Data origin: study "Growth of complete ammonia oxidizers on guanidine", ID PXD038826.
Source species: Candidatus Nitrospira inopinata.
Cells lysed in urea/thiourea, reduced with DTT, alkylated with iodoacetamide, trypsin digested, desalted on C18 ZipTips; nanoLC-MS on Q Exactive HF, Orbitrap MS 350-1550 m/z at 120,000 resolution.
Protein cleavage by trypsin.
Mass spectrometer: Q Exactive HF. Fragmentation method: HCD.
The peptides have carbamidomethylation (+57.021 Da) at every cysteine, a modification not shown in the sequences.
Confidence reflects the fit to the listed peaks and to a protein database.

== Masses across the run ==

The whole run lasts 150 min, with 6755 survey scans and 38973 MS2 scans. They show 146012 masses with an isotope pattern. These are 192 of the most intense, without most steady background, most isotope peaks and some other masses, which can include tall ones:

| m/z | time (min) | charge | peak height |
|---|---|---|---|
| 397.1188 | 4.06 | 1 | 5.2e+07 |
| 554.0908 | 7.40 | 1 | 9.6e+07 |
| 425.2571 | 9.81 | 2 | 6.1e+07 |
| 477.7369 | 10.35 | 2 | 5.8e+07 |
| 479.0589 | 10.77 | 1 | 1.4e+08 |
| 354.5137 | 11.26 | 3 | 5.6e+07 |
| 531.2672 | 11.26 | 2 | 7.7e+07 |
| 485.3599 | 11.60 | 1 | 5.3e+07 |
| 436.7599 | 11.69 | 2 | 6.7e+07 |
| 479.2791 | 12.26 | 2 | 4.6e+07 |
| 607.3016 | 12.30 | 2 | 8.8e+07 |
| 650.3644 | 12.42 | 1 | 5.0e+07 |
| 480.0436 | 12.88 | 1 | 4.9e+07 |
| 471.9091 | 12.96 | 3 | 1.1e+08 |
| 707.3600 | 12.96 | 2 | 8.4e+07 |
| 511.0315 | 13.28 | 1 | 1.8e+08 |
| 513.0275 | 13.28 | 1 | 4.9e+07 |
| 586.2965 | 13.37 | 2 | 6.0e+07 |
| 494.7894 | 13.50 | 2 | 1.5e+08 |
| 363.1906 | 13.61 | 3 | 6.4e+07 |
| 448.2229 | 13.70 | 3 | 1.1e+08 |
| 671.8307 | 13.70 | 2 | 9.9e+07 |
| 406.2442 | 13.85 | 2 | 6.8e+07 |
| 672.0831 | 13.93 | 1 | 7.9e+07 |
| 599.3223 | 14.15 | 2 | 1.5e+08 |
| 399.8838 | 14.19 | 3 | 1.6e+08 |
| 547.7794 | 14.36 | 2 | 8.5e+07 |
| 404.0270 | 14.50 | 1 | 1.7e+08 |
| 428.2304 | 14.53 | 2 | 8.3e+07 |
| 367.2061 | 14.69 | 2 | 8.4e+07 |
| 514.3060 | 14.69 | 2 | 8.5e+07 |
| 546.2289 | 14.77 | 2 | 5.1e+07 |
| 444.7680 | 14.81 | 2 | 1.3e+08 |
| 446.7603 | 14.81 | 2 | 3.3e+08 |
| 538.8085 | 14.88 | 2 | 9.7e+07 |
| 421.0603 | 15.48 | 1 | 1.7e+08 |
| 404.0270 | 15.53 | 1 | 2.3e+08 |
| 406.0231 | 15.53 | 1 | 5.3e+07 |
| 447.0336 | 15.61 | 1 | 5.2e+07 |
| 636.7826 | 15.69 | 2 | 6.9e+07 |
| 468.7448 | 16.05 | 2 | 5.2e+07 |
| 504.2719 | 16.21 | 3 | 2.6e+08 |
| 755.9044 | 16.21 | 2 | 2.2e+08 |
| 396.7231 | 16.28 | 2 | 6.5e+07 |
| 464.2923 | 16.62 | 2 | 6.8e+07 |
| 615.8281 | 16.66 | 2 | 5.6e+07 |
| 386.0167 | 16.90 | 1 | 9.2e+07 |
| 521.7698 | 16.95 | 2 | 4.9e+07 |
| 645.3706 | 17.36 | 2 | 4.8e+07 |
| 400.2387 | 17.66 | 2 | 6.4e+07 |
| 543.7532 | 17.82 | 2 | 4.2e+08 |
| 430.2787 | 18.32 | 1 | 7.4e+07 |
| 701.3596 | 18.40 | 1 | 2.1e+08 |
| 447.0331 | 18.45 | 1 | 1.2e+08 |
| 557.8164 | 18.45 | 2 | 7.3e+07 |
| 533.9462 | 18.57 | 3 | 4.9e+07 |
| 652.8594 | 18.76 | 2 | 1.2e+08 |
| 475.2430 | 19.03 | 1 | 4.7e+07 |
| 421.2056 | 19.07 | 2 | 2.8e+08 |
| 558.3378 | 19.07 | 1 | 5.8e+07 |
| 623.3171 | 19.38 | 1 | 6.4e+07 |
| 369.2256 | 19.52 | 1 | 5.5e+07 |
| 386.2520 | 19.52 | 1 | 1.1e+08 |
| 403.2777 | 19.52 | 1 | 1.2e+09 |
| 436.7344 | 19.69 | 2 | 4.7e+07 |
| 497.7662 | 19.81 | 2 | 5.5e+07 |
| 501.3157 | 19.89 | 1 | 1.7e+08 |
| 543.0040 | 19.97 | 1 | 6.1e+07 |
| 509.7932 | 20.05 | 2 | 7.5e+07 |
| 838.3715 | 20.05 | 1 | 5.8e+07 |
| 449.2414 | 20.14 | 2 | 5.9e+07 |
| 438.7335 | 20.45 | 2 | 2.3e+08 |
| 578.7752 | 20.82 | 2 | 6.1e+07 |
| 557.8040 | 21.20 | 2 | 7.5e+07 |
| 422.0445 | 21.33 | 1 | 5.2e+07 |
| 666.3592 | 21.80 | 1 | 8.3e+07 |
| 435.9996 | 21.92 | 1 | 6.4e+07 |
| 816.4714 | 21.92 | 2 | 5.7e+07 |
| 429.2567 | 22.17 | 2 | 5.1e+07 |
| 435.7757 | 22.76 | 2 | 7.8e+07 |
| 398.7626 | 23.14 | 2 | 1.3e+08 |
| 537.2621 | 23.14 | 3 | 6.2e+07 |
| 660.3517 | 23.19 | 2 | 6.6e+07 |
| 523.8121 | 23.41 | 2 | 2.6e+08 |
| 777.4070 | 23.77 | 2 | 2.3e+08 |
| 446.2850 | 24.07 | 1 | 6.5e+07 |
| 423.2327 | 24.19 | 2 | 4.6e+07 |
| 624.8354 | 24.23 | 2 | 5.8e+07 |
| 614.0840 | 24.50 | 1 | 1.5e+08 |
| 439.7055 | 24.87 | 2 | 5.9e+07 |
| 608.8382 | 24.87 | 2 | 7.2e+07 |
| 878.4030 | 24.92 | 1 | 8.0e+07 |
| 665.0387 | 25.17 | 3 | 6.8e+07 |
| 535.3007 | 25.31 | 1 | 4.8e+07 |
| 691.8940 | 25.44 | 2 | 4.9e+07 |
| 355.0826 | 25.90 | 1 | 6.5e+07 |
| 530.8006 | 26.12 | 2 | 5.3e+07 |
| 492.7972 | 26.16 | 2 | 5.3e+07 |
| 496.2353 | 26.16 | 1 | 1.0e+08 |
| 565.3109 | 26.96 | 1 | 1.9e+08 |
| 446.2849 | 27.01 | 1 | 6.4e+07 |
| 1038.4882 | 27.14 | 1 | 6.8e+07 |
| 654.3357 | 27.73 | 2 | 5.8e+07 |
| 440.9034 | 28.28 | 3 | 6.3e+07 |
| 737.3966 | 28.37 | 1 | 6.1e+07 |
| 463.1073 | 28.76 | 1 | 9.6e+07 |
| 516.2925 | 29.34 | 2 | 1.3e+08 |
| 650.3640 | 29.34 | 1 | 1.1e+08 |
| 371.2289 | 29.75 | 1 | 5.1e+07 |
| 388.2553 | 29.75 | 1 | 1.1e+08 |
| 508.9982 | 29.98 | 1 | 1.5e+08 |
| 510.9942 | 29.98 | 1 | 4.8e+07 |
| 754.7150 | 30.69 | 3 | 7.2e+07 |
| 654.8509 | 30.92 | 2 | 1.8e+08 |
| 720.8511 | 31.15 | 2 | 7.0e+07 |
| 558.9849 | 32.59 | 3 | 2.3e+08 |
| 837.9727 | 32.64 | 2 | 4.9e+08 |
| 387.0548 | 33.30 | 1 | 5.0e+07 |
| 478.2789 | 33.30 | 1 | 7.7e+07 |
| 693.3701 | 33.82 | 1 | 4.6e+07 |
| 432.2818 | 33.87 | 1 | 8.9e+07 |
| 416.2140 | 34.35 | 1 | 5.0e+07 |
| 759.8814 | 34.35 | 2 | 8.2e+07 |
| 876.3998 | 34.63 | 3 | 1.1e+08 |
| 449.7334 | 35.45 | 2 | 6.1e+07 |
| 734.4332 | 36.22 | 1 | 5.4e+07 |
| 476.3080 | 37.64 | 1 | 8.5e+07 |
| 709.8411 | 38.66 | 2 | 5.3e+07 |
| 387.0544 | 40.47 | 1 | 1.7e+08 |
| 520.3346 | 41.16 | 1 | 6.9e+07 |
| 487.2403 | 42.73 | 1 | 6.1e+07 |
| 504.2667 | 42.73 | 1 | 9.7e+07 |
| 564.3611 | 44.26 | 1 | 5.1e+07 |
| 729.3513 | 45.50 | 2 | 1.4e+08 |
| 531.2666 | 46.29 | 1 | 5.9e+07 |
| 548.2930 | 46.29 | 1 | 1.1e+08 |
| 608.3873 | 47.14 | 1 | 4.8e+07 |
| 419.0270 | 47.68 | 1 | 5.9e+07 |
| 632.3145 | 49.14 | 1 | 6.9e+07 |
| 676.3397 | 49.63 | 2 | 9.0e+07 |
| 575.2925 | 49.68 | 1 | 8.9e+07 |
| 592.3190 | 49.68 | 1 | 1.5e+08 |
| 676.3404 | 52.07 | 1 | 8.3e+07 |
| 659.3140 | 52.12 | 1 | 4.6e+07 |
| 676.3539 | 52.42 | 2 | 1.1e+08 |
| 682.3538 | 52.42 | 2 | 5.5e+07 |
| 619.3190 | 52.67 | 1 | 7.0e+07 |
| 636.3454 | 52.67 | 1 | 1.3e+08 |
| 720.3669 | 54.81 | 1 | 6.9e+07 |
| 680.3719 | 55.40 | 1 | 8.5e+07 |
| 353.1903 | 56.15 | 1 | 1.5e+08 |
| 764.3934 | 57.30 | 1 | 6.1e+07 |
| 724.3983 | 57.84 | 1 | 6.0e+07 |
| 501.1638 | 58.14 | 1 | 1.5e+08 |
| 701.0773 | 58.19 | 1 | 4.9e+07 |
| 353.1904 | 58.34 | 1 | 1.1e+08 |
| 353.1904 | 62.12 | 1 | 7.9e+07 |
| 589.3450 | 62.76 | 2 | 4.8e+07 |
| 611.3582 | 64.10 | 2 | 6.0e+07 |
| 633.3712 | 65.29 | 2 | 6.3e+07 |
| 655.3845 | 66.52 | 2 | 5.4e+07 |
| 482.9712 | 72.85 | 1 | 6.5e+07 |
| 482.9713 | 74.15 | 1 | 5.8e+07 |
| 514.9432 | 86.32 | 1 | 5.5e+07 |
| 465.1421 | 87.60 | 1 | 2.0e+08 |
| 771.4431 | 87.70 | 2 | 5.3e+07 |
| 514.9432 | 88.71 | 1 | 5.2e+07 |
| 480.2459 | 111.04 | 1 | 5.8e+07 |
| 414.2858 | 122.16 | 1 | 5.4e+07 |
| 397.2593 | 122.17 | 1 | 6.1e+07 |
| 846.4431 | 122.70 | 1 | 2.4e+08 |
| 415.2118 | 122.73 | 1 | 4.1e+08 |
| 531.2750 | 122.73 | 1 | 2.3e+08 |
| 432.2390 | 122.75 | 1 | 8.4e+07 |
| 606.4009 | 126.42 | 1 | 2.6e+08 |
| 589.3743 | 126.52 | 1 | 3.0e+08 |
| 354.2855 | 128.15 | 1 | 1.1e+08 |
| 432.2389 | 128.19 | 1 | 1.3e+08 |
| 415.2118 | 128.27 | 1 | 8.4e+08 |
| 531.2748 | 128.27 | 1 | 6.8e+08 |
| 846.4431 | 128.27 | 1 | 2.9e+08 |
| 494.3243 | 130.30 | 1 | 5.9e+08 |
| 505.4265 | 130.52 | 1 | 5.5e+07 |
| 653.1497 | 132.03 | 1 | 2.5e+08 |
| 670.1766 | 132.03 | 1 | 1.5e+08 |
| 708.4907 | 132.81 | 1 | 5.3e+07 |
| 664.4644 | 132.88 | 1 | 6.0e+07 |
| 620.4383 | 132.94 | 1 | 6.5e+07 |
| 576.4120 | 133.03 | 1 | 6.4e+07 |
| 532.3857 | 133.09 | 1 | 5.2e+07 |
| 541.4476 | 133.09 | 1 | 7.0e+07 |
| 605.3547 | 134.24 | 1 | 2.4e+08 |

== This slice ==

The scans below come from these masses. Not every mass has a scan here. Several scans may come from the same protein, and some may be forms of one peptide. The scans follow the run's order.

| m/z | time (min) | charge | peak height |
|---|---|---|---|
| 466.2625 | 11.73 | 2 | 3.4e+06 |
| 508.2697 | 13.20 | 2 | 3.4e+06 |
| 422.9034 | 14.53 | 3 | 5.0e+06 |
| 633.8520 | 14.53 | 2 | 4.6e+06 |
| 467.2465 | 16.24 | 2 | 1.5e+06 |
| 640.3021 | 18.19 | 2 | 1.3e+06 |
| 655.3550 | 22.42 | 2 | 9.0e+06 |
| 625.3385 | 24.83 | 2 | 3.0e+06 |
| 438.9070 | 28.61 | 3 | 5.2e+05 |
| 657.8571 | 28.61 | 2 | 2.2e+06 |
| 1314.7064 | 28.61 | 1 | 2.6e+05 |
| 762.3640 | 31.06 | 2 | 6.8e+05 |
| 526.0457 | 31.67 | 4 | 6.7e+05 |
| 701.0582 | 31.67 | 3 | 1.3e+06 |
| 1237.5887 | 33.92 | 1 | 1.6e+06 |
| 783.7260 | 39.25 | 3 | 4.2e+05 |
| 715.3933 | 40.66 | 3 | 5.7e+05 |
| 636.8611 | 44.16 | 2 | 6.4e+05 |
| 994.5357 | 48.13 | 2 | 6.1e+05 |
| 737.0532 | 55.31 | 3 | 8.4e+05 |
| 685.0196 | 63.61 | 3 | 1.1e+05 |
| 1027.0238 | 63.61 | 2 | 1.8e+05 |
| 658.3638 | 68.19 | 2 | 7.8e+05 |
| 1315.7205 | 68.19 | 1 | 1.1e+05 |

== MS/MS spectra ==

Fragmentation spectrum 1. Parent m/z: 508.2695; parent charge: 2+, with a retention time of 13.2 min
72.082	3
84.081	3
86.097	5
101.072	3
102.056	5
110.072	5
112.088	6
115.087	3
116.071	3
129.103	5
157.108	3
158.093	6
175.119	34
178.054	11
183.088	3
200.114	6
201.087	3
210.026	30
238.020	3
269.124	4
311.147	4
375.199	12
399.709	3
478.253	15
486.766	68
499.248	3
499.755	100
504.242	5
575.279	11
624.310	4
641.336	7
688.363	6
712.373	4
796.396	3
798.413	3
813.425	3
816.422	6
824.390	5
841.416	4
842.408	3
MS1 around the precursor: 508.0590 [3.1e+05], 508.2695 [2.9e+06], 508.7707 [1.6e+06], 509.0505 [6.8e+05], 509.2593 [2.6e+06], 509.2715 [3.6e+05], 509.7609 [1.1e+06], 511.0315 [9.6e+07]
Explained peaks:
* 175.119 = y(1)
* 375.199 = y(3)
* 504.242 = y(4)
* 575.279 = y(5)
* 688.363 = y(6)
* 816.422 = y(7)
* 200.114 = b(1)
* 641.336 = b(5)
* 712.373 = b(6)
* 841.416 = b(7)
* 157.108 = y(1)-H2O
* 158.093 = y(1)-NH3
* 798.413 = y(7)-H2O
* 399.709 = y(7)-H2O^2+
* 311.147 = b(2)-NH3
* 624.310 = b(5)-NH3
* 824.390 = b(7)-NH3
* 813.425 = a(7)
* 499.755 = parent-NH3^2+
* 201.087 = int. AE
* 86.097 = imm(L/I)
* 101.072 = imm(Q)
* 102.056 = imm(E)
* 112.088 = imm(R-NH3)
Candidate: (carb)-RQLAEAER (0.90)
From: Bifunctional protein GlmU (glmU, A0A0S4KVV4, Candidatus Nitrospira)

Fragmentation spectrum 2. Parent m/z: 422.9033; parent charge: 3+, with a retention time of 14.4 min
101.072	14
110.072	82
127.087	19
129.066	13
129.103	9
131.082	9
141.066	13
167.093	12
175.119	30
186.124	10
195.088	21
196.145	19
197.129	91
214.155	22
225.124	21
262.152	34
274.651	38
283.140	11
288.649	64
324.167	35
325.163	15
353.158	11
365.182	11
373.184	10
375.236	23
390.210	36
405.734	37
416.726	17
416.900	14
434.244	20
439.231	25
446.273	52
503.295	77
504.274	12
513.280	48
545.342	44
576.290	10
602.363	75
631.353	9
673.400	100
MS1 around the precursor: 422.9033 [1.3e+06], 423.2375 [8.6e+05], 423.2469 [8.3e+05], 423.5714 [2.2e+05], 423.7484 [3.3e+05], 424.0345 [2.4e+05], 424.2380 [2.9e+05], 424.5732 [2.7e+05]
Explained peaks:
* 175.119 = y(1)
* 262.152 = y(2)
* 390.210 = y(3)
* 503.295 = y(4)
* 602.363 = y(5)
* 673.400 = y(6)
* 405.734 = y(7)^2+
* 434.244 = y(8)^2+
* 513.280 = y(10)^2+
* 373.184 = y(3)-NH3
* 504.274 = y(10)-H2O^2+
* 225.124 = b(2)-NH3
* 439.231 = b(5)-H2O
* 576.290 = b(6)-H2O
* 288.649 = b(6)-H2O^2+
* 324.167 = b(7)-H2O^2+
* 101.072 = a(1)
* 214.155 = a(2)
* 416.900 = parent-H2O^3+
* 167.093 = int. GH-CO
* 195.088 = int. GH
* 353.158 = int. GTGH
* 110.072 = imm(H)
Candidate: QLGTGHAVLQSR (0.99)
From: Bifunctional protein GlmU (glmU, A0A0S4KVV4, Candidatus Nitrospira)

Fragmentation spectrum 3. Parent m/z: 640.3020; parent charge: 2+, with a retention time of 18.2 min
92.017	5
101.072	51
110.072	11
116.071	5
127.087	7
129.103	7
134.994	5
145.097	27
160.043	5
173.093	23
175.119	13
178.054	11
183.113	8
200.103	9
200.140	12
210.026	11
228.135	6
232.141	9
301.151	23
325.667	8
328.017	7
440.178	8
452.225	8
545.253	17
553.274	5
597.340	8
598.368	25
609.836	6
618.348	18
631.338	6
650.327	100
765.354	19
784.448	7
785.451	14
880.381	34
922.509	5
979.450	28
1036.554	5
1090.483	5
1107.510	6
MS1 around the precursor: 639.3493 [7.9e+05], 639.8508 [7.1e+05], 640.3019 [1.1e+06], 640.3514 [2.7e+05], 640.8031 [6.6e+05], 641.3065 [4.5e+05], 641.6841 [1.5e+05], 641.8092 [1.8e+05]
Explained peaks:
* 175.119 = y(1)
* 232.141 = y(2)
* 452.225 = y(4)
* 553.274 = y(5)
* 650.327 = y(6)
* 325.667 = y(6)^2+
* 765.354 = y(7)
* 880.381 = y(8)
* 979.450 = y(9)
* 1107.510 = y(10)
* 173.093 = b(2)
* 301.151 = b(3)
* 1090.483 = y(10)-NH3
* 545.253 = y(10)-H2O^2+
* 145.097 = a(2)
* 200.103 = int. AQ
* 200.140 = int. QV-CO
* 228.135 = int. QV
* 101.072 = imm(Q)
Candidate: TAQVDDPTGYGR (0.99)
From: Bifunctional protein GlmU (glmU, A0A0S4KVV4, Candidatus Nitrospira)

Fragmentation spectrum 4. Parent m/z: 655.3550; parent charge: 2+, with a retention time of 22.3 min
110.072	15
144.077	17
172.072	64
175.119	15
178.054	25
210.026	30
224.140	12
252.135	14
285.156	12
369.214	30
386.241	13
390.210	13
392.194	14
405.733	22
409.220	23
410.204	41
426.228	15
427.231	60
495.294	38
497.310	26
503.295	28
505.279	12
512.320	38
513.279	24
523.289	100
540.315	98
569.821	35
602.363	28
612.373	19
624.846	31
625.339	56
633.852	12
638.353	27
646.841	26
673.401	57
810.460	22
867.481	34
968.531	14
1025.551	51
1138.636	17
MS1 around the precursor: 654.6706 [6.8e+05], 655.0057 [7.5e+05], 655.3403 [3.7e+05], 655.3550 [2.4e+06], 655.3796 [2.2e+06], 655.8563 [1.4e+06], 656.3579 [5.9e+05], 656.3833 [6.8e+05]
Compared with scan 2, this peptide measures about 43.01 Da heavier. Recurring here: scan 2's y(1), y(3), y(4), y(5), y(6), y(7)^2+ and y(10)^2+.
Explained peaks:
* 175.119 = y(1)
* 390.210 = y(3)
* 503.295 = y(4)
* 602.363 = y(5)
* 673.401 = y(6)
* 810.460 = y(7)
* 405.733 = y(7)^2+
* 867.481 = y(8)
* 968.531 = y(9)
* 1025.551 = y(10)
* 513.279 = y(10)^2+
* 1138.636 = y(11)
* 569.821 = y(11)^2+
* 172.072 = b(1)
* 285.156 = b(2)
* 144.077 = a(1)
* 646.841 = parent-NH3^2+
* 110.072 = imm(H)
Candidate: (carb)-QLGTGHAVLQSR (0.85)
From: Bifunctional protein GlmU (glmU, A0A0S4KVV4, Candidatus Nitrospira)

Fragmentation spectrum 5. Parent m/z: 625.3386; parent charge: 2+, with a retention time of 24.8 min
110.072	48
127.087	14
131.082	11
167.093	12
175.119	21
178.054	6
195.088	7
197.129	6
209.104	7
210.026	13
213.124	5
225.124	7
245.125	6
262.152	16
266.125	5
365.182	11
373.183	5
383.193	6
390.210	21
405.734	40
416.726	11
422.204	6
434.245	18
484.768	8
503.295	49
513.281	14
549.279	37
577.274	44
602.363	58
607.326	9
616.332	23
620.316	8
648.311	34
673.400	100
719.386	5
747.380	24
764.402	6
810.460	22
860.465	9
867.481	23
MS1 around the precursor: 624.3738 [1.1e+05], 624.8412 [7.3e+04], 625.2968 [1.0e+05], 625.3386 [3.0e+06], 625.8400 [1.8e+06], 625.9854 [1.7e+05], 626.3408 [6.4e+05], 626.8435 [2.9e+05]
Against scan 2, this peptide measures about 17.03 Da lighter. The peaks in common include that scan's y(2), y(3), y(4), y(5), y(6), y(7)^2+, y(8)^2+ and y(10)^2+.
Explained peaks:
* 175.119 = y(1)
* 262.152 = y(2)
* 390.210 = y(3)
* 503.295 = y(4)
* 602.363 = y(5)
* 673.400 = y(6)
* 810.460 = y(7)
* 405.734 = y(7)^2+
* 867.481 = y(8)
* 434.245 = y(8)^2+
* 484.768 = y(9)^2+
* 513.281 = y(10)^2+
* 225.124 = b(2)
* 383.193 = b(4)
* 577.274 = b(6)
* 648.311 = b(7)
* 747.380 = b(8)
* 860.465 = b(9)
* 245.125 = y(2)-NH3
* 373.183 = y(3)-NH3
* 365.182 = b(4)-H2O
* 422.204 = b(5)-H2O
* 197.129 = a(2)
* 549.279 = a(6)
* 620.316 = a(7)
* 719.386 = a(8)
* 616.332 = parent-H2O^2+
* 167.093 = int. GH-CO
* 195.088 = int. GH
* 209.104 = int. HA
* 266.125 = int. GHA
* 110.072 = imm(H)
Candidate: (pyro)-QLGTGHAVLQSR (0.99)
From: Bifunctional protein GlmU (glmU, A0A0S4KVV4, Candidatus Nitrospira)

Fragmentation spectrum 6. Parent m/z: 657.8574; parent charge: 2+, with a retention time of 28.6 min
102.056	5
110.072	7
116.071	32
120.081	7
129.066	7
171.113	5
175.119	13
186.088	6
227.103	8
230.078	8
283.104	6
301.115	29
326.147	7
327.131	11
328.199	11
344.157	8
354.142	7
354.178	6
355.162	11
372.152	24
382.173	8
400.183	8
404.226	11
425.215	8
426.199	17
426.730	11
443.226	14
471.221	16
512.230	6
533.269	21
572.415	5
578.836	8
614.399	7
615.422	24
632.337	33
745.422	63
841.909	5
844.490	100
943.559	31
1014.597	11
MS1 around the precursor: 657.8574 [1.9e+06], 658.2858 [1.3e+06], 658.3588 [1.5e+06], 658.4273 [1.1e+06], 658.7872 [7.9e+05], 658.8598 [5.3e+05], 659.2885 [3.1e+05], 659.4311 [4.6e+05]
Explained peaks:
* 175.119 = y(1)
* 404.226 = y(3)
* 533.269 = y(4)
* 632.337 = y(5)
* 745.422 = y(6)
* 844.490 = y(7)
* 943.559 = y(8)
* 1014.597 = y(9)
* 129.066 = b(2)
* 186.088 = b(3)
* 301.115 = b(4)
* 372.152 = b(5)
* 471.221 = b(6)
* 283.104 = b(4)-H2O
* 354.142 = b(5)-H2O
* 344.157 = a(5)
* 443.226 = a(6)
* 171.113 = int. AV
* 230.078 = int. GGD
* 102.056 = imm(E)
Candidate: AGGDAVVLVEQTR (0.99)
From: Bifunctional protein GlmU (glmU, A0A0S4KVV4, Candidatus Nitrospira)

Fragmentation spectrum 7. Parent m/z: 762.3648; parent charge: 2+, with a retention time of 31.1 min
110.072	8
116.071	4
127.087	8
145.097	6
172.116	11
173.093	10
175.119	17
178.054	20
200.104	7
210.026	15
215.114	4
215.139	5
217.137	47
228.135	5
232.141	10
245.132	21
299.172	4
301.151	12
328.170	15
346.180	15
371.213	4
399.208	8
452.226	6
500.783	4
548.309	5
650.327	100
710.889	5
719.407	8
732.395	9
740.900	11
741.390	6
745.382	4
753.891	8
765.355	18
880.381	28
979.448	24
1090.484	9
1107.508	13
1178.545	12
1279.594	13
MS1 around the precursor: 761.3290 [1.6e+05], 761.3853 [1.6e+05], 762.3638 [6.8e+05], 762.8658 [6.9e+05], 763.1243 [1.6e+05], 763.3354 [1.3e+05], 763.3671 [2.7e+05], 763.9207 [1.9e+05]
Against scan 3, this peptide measures about 244.13 Da heavier. The peaks in common include that scan's y(1), y(2), y(4), y(6), y(7), y(8), y(9) and y(10).
Explained peaks:
* 175.119 = y(1)
* 232.141 = y(2)
* 452.226 = y(4)
* 650.327 = y(6)
* 765.355 = y(7)
* 880.381 = y(8)
* 979.448 = y(9)
* 1107.508 = y(10)
* 1178.545 = y(11)
* 1279.594 = y(12)
* 245.132 = b(2)
* 346.180 = b(3)
* 215.114 = y(2)-NH3
* 1090.484 = y(10)-NH3
* 328.170 = b(3)-H2O
* 399.208 = b(4)-H2O
* 217.137 = a(2)
* 145.097 = int. TA-CO
* 173.093 = int. TA
* 200.104 = int. AQ
* 215.139 = int. LT
* 228.135 = int. QV
* 299.172 = int. AQV
* 301.151 = int. TAQ
Candidate: MLTAQVDDPTGYGR (0.99)
From: Bifunctional protein GlmU (glmU, A0A0S4KVV4, Candidatus Nitrospira)

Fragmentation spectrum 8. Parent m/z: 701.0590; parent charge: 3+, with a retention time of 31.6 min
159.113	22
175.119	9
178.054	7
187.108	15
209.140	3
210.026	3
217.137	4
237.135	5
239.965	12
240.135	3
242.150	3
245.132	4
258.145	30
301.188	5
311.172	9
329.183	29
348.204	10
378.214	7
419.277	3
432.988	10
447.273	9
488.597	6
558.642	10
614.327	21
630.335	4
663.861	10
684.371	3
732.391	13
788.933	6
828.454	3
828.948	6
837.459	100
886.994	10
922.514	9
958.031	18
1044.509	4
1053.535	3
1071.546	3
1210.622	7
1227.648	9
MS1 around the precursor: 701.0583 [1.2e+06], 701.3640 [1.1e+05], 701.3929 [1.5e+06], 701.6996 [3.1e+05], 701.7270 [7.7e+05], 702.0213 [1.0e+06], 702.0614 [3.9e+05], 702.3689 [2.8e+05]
Explained peaks:
* 175.119 = y(1)
* 1227.648 = y(11)
* 614.327 = y(11)^2+
* 663.861 = y(12)^2+
* 732.391 = y(13)^2+
* 788.933 = y(14)^2+
* 837.459 = y(15)^2+
* 886.994 = y(16)^2+
* 922.514 = y(17)^2+
* 958.031 = y(18)^2+
* 187.108 = b(2)
* 258.145 = b(3)
* 329.183 = b(4)
* 1210.622 = y(11)-NH3
* 828.454 = y(15)-H2O^2+
* 828.948 = y(15)-NH3^2+
* 240.135 = b(3)-H2O
* 311.172 = b(4)-H2O
* 159.113 = a(2)
* 301.188 = a(4)
* 209.140 = int. HV-CO
* 237.135 = int. HV
* 242.150 = int. VAA
* 348.204 = int. PLH
* 447.273 = int. VPLH
Candidate: SVAAVPLHVPEEGLGVNTRR (0.90)
From: Bifunctional protein GlmU (glmU, A0A0S4KVV4, Candidatus Nitrospira)

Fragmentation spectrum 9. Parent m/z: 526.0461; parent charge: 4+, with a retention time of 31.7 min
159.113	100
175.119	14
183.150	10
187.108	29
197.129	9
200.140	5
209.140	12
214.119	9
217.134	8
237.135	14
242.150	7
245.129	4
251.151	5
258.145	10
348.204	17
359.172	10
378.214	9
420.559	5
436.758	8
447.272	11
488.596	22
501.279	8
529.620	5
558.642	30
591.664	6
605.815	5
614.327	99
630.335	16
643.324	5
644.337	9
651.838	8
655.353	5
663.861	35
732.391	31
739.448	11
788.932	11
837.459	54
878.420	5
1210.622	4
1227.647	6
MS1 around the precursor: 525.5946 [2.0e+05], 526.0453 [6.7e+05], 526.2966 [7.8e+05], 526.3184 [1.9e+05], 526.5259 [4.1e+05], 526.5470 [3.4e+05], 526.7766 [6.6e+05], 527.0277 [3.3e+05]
The same neutral mass as scan 8, in a different charge state and at about the same time. Recurring here: that scan's b(3), y(1), y(11), y(11)^2+, y(12)^2+, y(13)^2+, y(14)^2+ and y(15)^2+.
Explained peaks:
* 175.119 = y(1)
* 436.758 = y(8)^2+
* 501.279 = y(9)^2+
* 1227.647 = y(11)
* 614.327 = y(11)^2+
* 663.861 = y(12)^2+
* 732.391 = y(13)^2+
* 488.596 = y(13)^3+
* 788.932 = y(14)^2+
* 837.459 = y(15)^2+
* 558.642 = y(15)^3+
* 591.664 = y(16)^3+
* 187.108 = b(2)
* 258.145 = b(3)
* 1210.622 = y(11)-NH3
* 605.815 = y(11)-NH3^2+
* 655.353 = y(12)-NH3^2+
* 159.113 = a(2)
* 197.129 = int. VP
* 209.140 = int. HV-CO
* 214.119 = int. VN
* 237.135 = int. HV
* 242.150 = int. VAA
* 251.151 = int. LH
* 348.204 = int. PLH
* 447.272 = int. VPLH
Candidate: SVAAVPLHVPEEGLGVNTRR (0.99)
From: Bifunctional protein GlmU (glmU, A0A0S4KVV4, Candidatus Nitrospira)

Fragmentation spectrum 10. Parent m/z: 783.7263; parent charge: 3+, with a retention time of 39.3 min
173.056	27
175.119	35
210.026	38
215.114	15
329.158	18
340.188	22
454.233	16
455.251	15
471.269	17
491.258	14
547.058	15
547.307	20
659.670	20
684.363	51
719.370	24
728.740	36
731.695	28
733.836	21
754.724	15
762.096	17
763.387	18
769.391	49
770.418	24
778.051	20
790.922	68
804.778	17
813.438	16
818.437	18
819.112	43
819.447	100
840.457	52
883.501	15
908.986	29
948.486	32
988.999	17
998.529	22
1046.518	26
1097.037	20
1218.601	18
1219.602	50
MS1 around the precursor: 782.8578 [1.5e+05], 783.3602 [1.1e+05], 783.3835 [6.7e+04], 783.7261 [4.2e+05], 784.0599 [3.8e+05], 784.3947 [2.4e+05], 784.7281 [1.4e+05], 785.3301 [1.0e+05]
Explained peaks:
* 175.119 = y(1)
* 547.307 = y(4)
* 684.363 = y(5)
* 790.922 = y(13)^2+
* 840.457 = y(14)^2+
* 908.986 = y(15)^2+
* 988.999 = y(16)^2+
* 659.670 = y(16)^3+
* 1046.518 = y(17)^2+
* 1097.037 = y(18)^2+
* 731.695 = y(18)^3+
* 778.051 = parent-NH3^3+
Candidate: (carb)-LTDCHVGNRVEILDHCVLR (0.80)
From: Bifunctional protein GlmU (glmU, A0A0S4KVV4, Candidatus Nitrospira), if the peptide is right

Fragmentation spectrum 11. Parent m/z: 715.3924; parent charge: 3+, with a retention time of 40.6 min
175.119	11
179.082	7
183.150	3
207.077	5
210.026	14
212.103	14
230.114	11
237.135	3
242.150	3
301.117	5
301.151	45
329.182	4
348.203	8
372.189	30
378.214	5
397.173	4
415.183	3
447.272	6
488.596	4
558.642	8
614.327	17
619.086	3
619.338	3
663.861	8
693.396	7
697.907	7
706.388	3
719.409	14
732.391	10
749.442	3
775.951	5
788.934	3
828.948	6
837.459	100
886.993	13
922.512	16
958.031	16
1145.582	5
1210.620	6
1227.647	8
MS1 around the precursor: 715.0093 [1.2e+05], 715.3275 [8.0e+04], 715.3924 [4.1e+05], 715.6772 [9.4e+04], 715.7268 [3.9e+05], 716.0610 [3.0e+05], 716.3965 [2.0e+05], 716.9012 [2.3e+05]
Explained peaks:
* 175.119 = y(1)
* 1227.647 = y(11)
* 614.327 = y(11)^2+
* 663.861 = y(12)^2+
* 732.391 = y(13)^2+
* 788.934 = y(14)^2+
* 837.459 = y(15)^2+
* 886.993 = y(16)^2+
* 922.512 = y(17)^2+
* 958.031 = y(18)^2+
* 230.114 = b(2)
* 301.151 = b(3)
* 372.189 = b(4)
* 1210.620 = y(11)-NH3
* 828.948 = y(15)-NH3^2+
* 212.103 = b(2)-H2O
* 237.135 = int. HV
* 242.150 = int. VAA
* 348.203 = int. PLH
* 447.272 = int. VPLH
Candidate: (carb)-SVAAVPLHVPEEGLGVNTRR (0.40)
From: Bifunctional protein GlmU (glmU, A0A0S4KVV4, Candidatus Nitrospira), if the peptide is right

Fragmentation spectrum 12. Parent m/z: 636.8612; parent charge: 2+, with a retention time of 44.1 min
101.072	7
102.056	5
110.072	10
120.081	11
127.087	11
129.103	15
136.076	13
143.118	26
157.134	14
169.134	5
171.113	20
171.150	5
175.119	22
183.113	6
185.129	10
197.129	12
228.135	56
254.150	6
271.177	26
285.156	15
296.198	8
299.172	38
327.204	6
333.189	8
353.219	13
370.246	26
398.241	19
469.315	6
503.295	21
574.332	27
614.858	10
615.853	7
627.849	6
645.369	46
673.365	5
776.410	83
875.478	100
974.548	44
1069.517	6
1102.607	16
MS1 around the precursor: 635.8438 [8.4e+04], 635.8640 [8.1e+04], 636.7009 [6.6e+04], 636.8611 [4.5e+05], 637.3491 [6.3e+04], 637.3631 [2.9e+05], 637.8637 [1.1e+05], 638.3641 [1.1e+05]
Explained peaks:
* 175.119 = y(1)
* 333.189 = y(3)
* 503.295 = y(5)
* 574.332 = y(6)
* 645.369 = y(7)
* 776.410 = y(8)
* 875.478 = y(9)
* 974.548 = y(10)
* 1102.607 = y(12)
* 171.113 = b(2)
* 228.135 = b(3)
* 299.172 = b(4)
* 398.241 = b(5)
* 143.118 = a(2)
* 271.177 = a(4)
* 370.246 = a(5)
* 627.849 = parent-H2O^2+
* 327.204 = int. GAVV
Candidate: GLGAVVMAAGLGTR (0.99)
From: Bifunctional protein GlmU (glmU, A0A0S4KVV4, Candidatus Nitrospira)

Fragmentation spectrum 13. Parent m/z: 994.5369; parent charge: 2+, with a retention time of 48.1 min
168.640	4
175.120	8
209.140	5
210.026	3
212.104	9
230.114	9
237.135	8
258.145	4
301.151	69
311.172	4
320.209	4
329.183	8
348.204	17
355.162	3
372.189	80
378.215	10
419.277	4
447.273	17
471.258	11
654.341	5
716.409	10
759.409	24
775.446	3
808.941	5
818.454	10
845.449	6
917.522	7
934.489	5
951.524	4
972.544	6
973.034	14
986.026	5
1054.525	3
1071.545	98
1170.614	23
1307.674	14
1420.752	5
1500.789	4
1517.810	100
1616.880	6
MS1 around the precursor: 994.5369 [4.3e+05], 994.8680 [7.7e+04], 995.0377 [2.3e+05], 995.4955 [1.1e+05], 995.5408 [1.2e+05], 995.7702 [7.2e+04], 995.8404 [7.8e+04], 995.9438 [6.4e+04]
Explained peaks:
* 175.120 = y(1)
* 716.409 = y(7)
* 845.449 = y(8)
* 1071.545 = y(10)
* 1170.614 = y(11)
* 1307.674 = y(12)
* 654.341 = y(12)^2+
* 1420.752 = y(13)
* 1517.810 = y(14)
* 759.409 = y(14)^2+
* 1616.880 = y(15)
* 808.941 = y(15)^2+
* 230.114 = b(2)
* 301.151 = b(3)
* 372.189 = b(4)
* 471.258 = b(5)
* 818.454 = b(8)
* 917.522 = b(9)
* 1054.525 = y(10)-NH3
* 1500.789 = y(14)-NH3
* 212.104 = b(2)-H2O
* 986.026 = parent-NH3^2+
* 209.140 = int. HV-CO
* 237.135 = int. HV
* 348.204 = int. PLH
* 447.273 = int. VPLH
Candidate: (carb)-SVAAVPLHVPEEGLGVNTR (0.90)
From: Bifunctional protein GlmU (glmU, A0A0S4KVV4, Candidatus Nitrospira)

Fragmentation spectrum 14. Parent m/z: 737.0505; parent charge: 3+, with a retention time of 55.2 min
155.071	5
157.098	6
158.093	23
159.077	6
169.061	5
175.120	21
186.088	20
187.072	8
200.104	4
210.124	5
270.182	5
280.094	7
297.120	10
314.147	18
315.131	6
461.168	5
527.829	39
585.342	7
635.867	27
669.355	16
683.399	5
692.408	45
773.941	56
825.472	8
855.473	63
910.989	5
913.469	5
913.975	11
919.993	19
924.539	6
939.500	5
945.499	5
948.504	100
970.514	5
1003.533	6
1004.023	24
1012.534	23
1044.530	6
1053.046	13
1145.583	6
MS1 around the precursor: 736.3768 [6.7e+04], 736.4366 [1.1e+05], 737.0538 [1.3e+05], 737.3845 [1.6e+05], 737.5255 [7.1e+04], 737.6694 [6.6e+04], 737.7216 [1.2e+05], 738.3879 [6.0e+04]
Explained peaks:
* 175.120 = y(1)
* 527.829 = y(10)^2+
* 585.342 = y(11)^2+
* 635.867 = y(12)^2+
* 692.408 = y(13)^2+
* 773.941 = y(14)^2+
* 855.473 = y(15)^2+
* 919.993 = y(16)^2+
* 948.504 = y(17)^2+
* 1012.534 = y(18)^2+
* 186.088 = b(2)
* 314.147 = b(3)
* 683.399 = y(6)-NH3
* 825.472 = y(8)-NH3
* 924.539 = y(9)-NH3
* 910.989 = y(16)-H2O^2+
* 939.500 = y(17)-H2O^2+
* 1003.533 = y(18)-H2O^2+
* 1004.023 = y(18)-NH3^2+
* 169.061 = b(2)-NH3
* 297.120 = b(3)-NH3
* 158.093 = a(2)
* 159.077 = int. GE-CO
* 187.072 = int. GE
* 200.104 = int. AQ
* 315.131 = int. QGE
Candidate: NAQGEYYLTDIVAAAVAQRR (0.99)
From: Bifunctional protein GlmU (glmU, A0A0S4KVV4, Candidatus Nitrospira)

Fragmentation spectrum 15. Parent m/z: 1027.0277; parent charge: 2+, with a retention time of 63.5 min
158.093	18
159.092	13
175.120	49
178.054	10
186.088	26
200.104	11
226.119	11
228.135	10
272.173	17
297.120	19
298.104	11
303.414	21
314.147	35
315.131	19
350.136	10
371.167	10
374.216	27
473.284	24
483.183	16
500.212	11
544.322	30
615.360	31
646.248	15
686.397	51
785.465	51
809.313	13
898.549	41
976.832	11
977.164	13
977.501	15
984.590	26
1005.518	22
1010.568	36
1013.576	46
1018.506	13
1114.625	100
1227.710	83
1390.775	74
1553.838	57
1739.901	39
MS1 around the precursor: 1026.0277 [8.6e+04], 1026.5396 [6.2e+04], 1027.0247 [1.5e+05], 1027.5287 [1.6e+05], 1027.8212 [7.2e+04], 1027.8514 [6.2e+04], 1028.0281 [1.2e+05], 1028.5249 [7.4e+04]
Compared with scan 14, this peptide measures about 156.09 Da lighter. The peaks in common include that scan's b(2), b(3) and y(1).
Explained peaks:
* 175.120 = y(1)
* 374.216 = y(3)
* 473.284 = y(4)
* 544.322 = y(5)
* 615.360 = y(6)
* 686.397 = y(7)
* 785.465 = y(8)
* 898.549 = y(9)
* 1013.576 = y(10)
* 1114.625 = y(11)
* 1227.710 = y(12)
* 1390.775 = y(13)
* 1553.838 = y(14)
* 1739.901 = y(16)
* 186.088 = b(2)
* 314.147 = b(3)
* 371.167 = b(4)
* 500.212 = b(5)
* 297.120 = b(3)-NH3
* 483.183 = b(5)-NH3
* 646.248 = b(6)-NH3
* 809.313 = b(7)-NH3
* 158.093 = a(2)
* 1018.506 = parent-NH3^2+
* 200.104 = int. AQ
* 315.131 = int. QGE
* 350.136 = int. GEY
Candidate: NAQGEYYLTDIVAAAVAQR (0.99)
From: Bifunctional protein GlmU (glmU, A0A0S4KVV4, Candidatus Nitrospira)

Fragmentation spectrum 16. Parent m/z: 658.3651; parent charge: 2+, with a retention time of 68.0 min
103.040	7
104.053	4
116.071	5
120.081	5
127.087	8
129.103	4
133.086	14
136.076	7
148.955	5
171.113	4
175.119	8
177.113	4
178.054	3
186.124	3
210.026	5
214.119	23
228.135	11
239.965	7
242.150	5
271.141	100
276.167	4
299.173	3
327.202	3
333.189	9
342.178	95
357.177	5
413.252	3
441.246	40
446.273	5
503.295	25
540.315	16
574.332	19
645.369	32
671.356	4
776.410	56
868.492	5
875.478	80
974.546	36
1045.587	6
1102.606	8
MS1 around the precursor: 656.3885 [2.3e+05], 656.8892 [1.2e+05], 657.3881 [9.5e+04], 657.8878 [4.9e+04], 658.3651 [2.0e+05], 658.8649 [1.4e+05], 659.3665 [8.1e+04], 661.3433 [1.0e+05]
Relative to scan 12, the neutral mass is about 43.01 Da heavier. The peaks in common include that scan's y(3), y(5), y(6), y(7), y(8), y(9), y(10) and y(12). Shifted by that mass: scan 12's b(2) to 214.119, b(3) to 271.141, b(4) to 342.178, b(5) to 441.246.
Explained peaks:
* 175.119 = y(1)
* 276.167 = y(2)
* 333.189 = y(3)
* 446.273 = y(4)
* 503.295 = y(5)
* 574.332 = y(6)
* 645.369 = y(7)
* 776.410 = y(8)
* 875.478 = y(9)
* 974.546 = y(10)
* 1045.587 = y(11)
* 1102.606 = y(12)
* 214.119 = b(2)
* 271.141 = b(3)
* 342.178 = b(4)
* 441.246 = b(5)
* 540.315 = b(6)
* 671.356 = b(7)
* 186.124 = a(2)
* 413.252 = a(5)
* 171.113 = int. LG
* 228.135 = int. GAV
* 242.150 = int. LGA
* 299.173 = int. AGLG
* 327.202 = int. GAVV
* 104.053 = imm(M)
Candidate: (carb)-GLGAVVMAAGLGTR (0.90)
From: Bifunctional protein GlmU (glmU, A0A0S4KVV4, Candidatus Nitrospira)

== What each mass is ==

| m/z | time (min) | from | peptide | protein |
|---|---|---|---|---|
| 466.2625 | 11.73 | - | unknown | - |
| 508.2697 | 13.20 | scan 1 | (carb)-RQLAEAER | glmU |
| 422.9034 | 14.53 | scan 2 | QLGTGHAVLQSR | glmU |
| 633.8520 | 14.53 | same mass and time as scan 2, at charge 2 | QLGTGHAVLQSR | glmU |
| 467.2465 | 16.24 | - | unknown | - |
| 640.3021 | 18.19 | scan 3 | TAQVDDPTGYGR | glmU |
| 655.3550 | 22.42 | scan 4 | (carb)-QLGTGHAVLQSR | glmU |
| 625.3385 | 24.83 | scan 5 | (pyro)-QLGTGHAVLQSR | glmU |
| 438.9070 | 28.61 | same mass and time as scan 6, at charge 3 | AGGDAVVLVEQTR | glmU |
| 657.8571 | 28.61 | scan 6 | AGGDAVVLVEQTR | glmU |
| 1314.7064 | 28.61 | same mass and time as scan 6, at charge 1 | AGGDAVVLVEQTR | glmU |
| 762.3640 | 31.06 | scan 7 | MLTAQVDDPTGYGR | glmU |
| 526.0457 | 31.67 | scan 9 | SVAAVPLHVPEEGLGVNTRR | glmU |
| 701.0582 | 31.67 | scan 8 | SVAAVPLHVPEEGLGVNTRR | glmU |
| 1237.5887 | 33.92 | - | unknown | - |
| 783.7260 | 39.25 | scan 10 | (carb)-LTDCHVGNRVEILDHCVLR (uncertain) | glmU, if the peptide is right |
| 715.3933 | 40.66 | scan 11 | (carb)-SVAAVPLHVPEEGLGVNTRR (only a guess) | glmU, if the peptide is right |
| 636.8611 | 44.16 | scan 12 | GLGAVVMAAGLGTR | glmU |
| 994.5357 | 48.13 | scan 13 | (carb)-SVAAVPLHVPEEGLGVNTR | glmU |
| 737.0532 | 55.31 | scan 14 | NAQGEYYLTDIVAAAVAQRR | glmU |
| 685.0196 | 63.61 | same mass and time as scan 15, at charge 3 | NAQGEYYLTDIVAAAVAQR | glmU |
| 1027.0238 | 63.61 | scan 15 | NAQGEYYLTDIVAAAVAQR | glmU |
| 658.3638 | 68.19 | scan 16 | (carb)-GLGAVVMAAGLGTR | glmU |
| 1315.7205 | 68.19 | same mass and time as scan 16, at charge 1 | (carb)-GLGAVVMAAGLGTR | glmU |

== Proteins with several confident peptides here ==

- Scans 1, 2, 3, 4, 5, 6, 7, 8, 9, 12, 13, 14, 15 and 16: 10 peptides of Bifunctional protein GlmU (glmU, A0A0S4KVV4, Candidatus Nitrospira). These scans cover residues 16-29, 85-109, 153-166 and 226-272 of its 520 residues. Scans 10 and 11 may belong here too.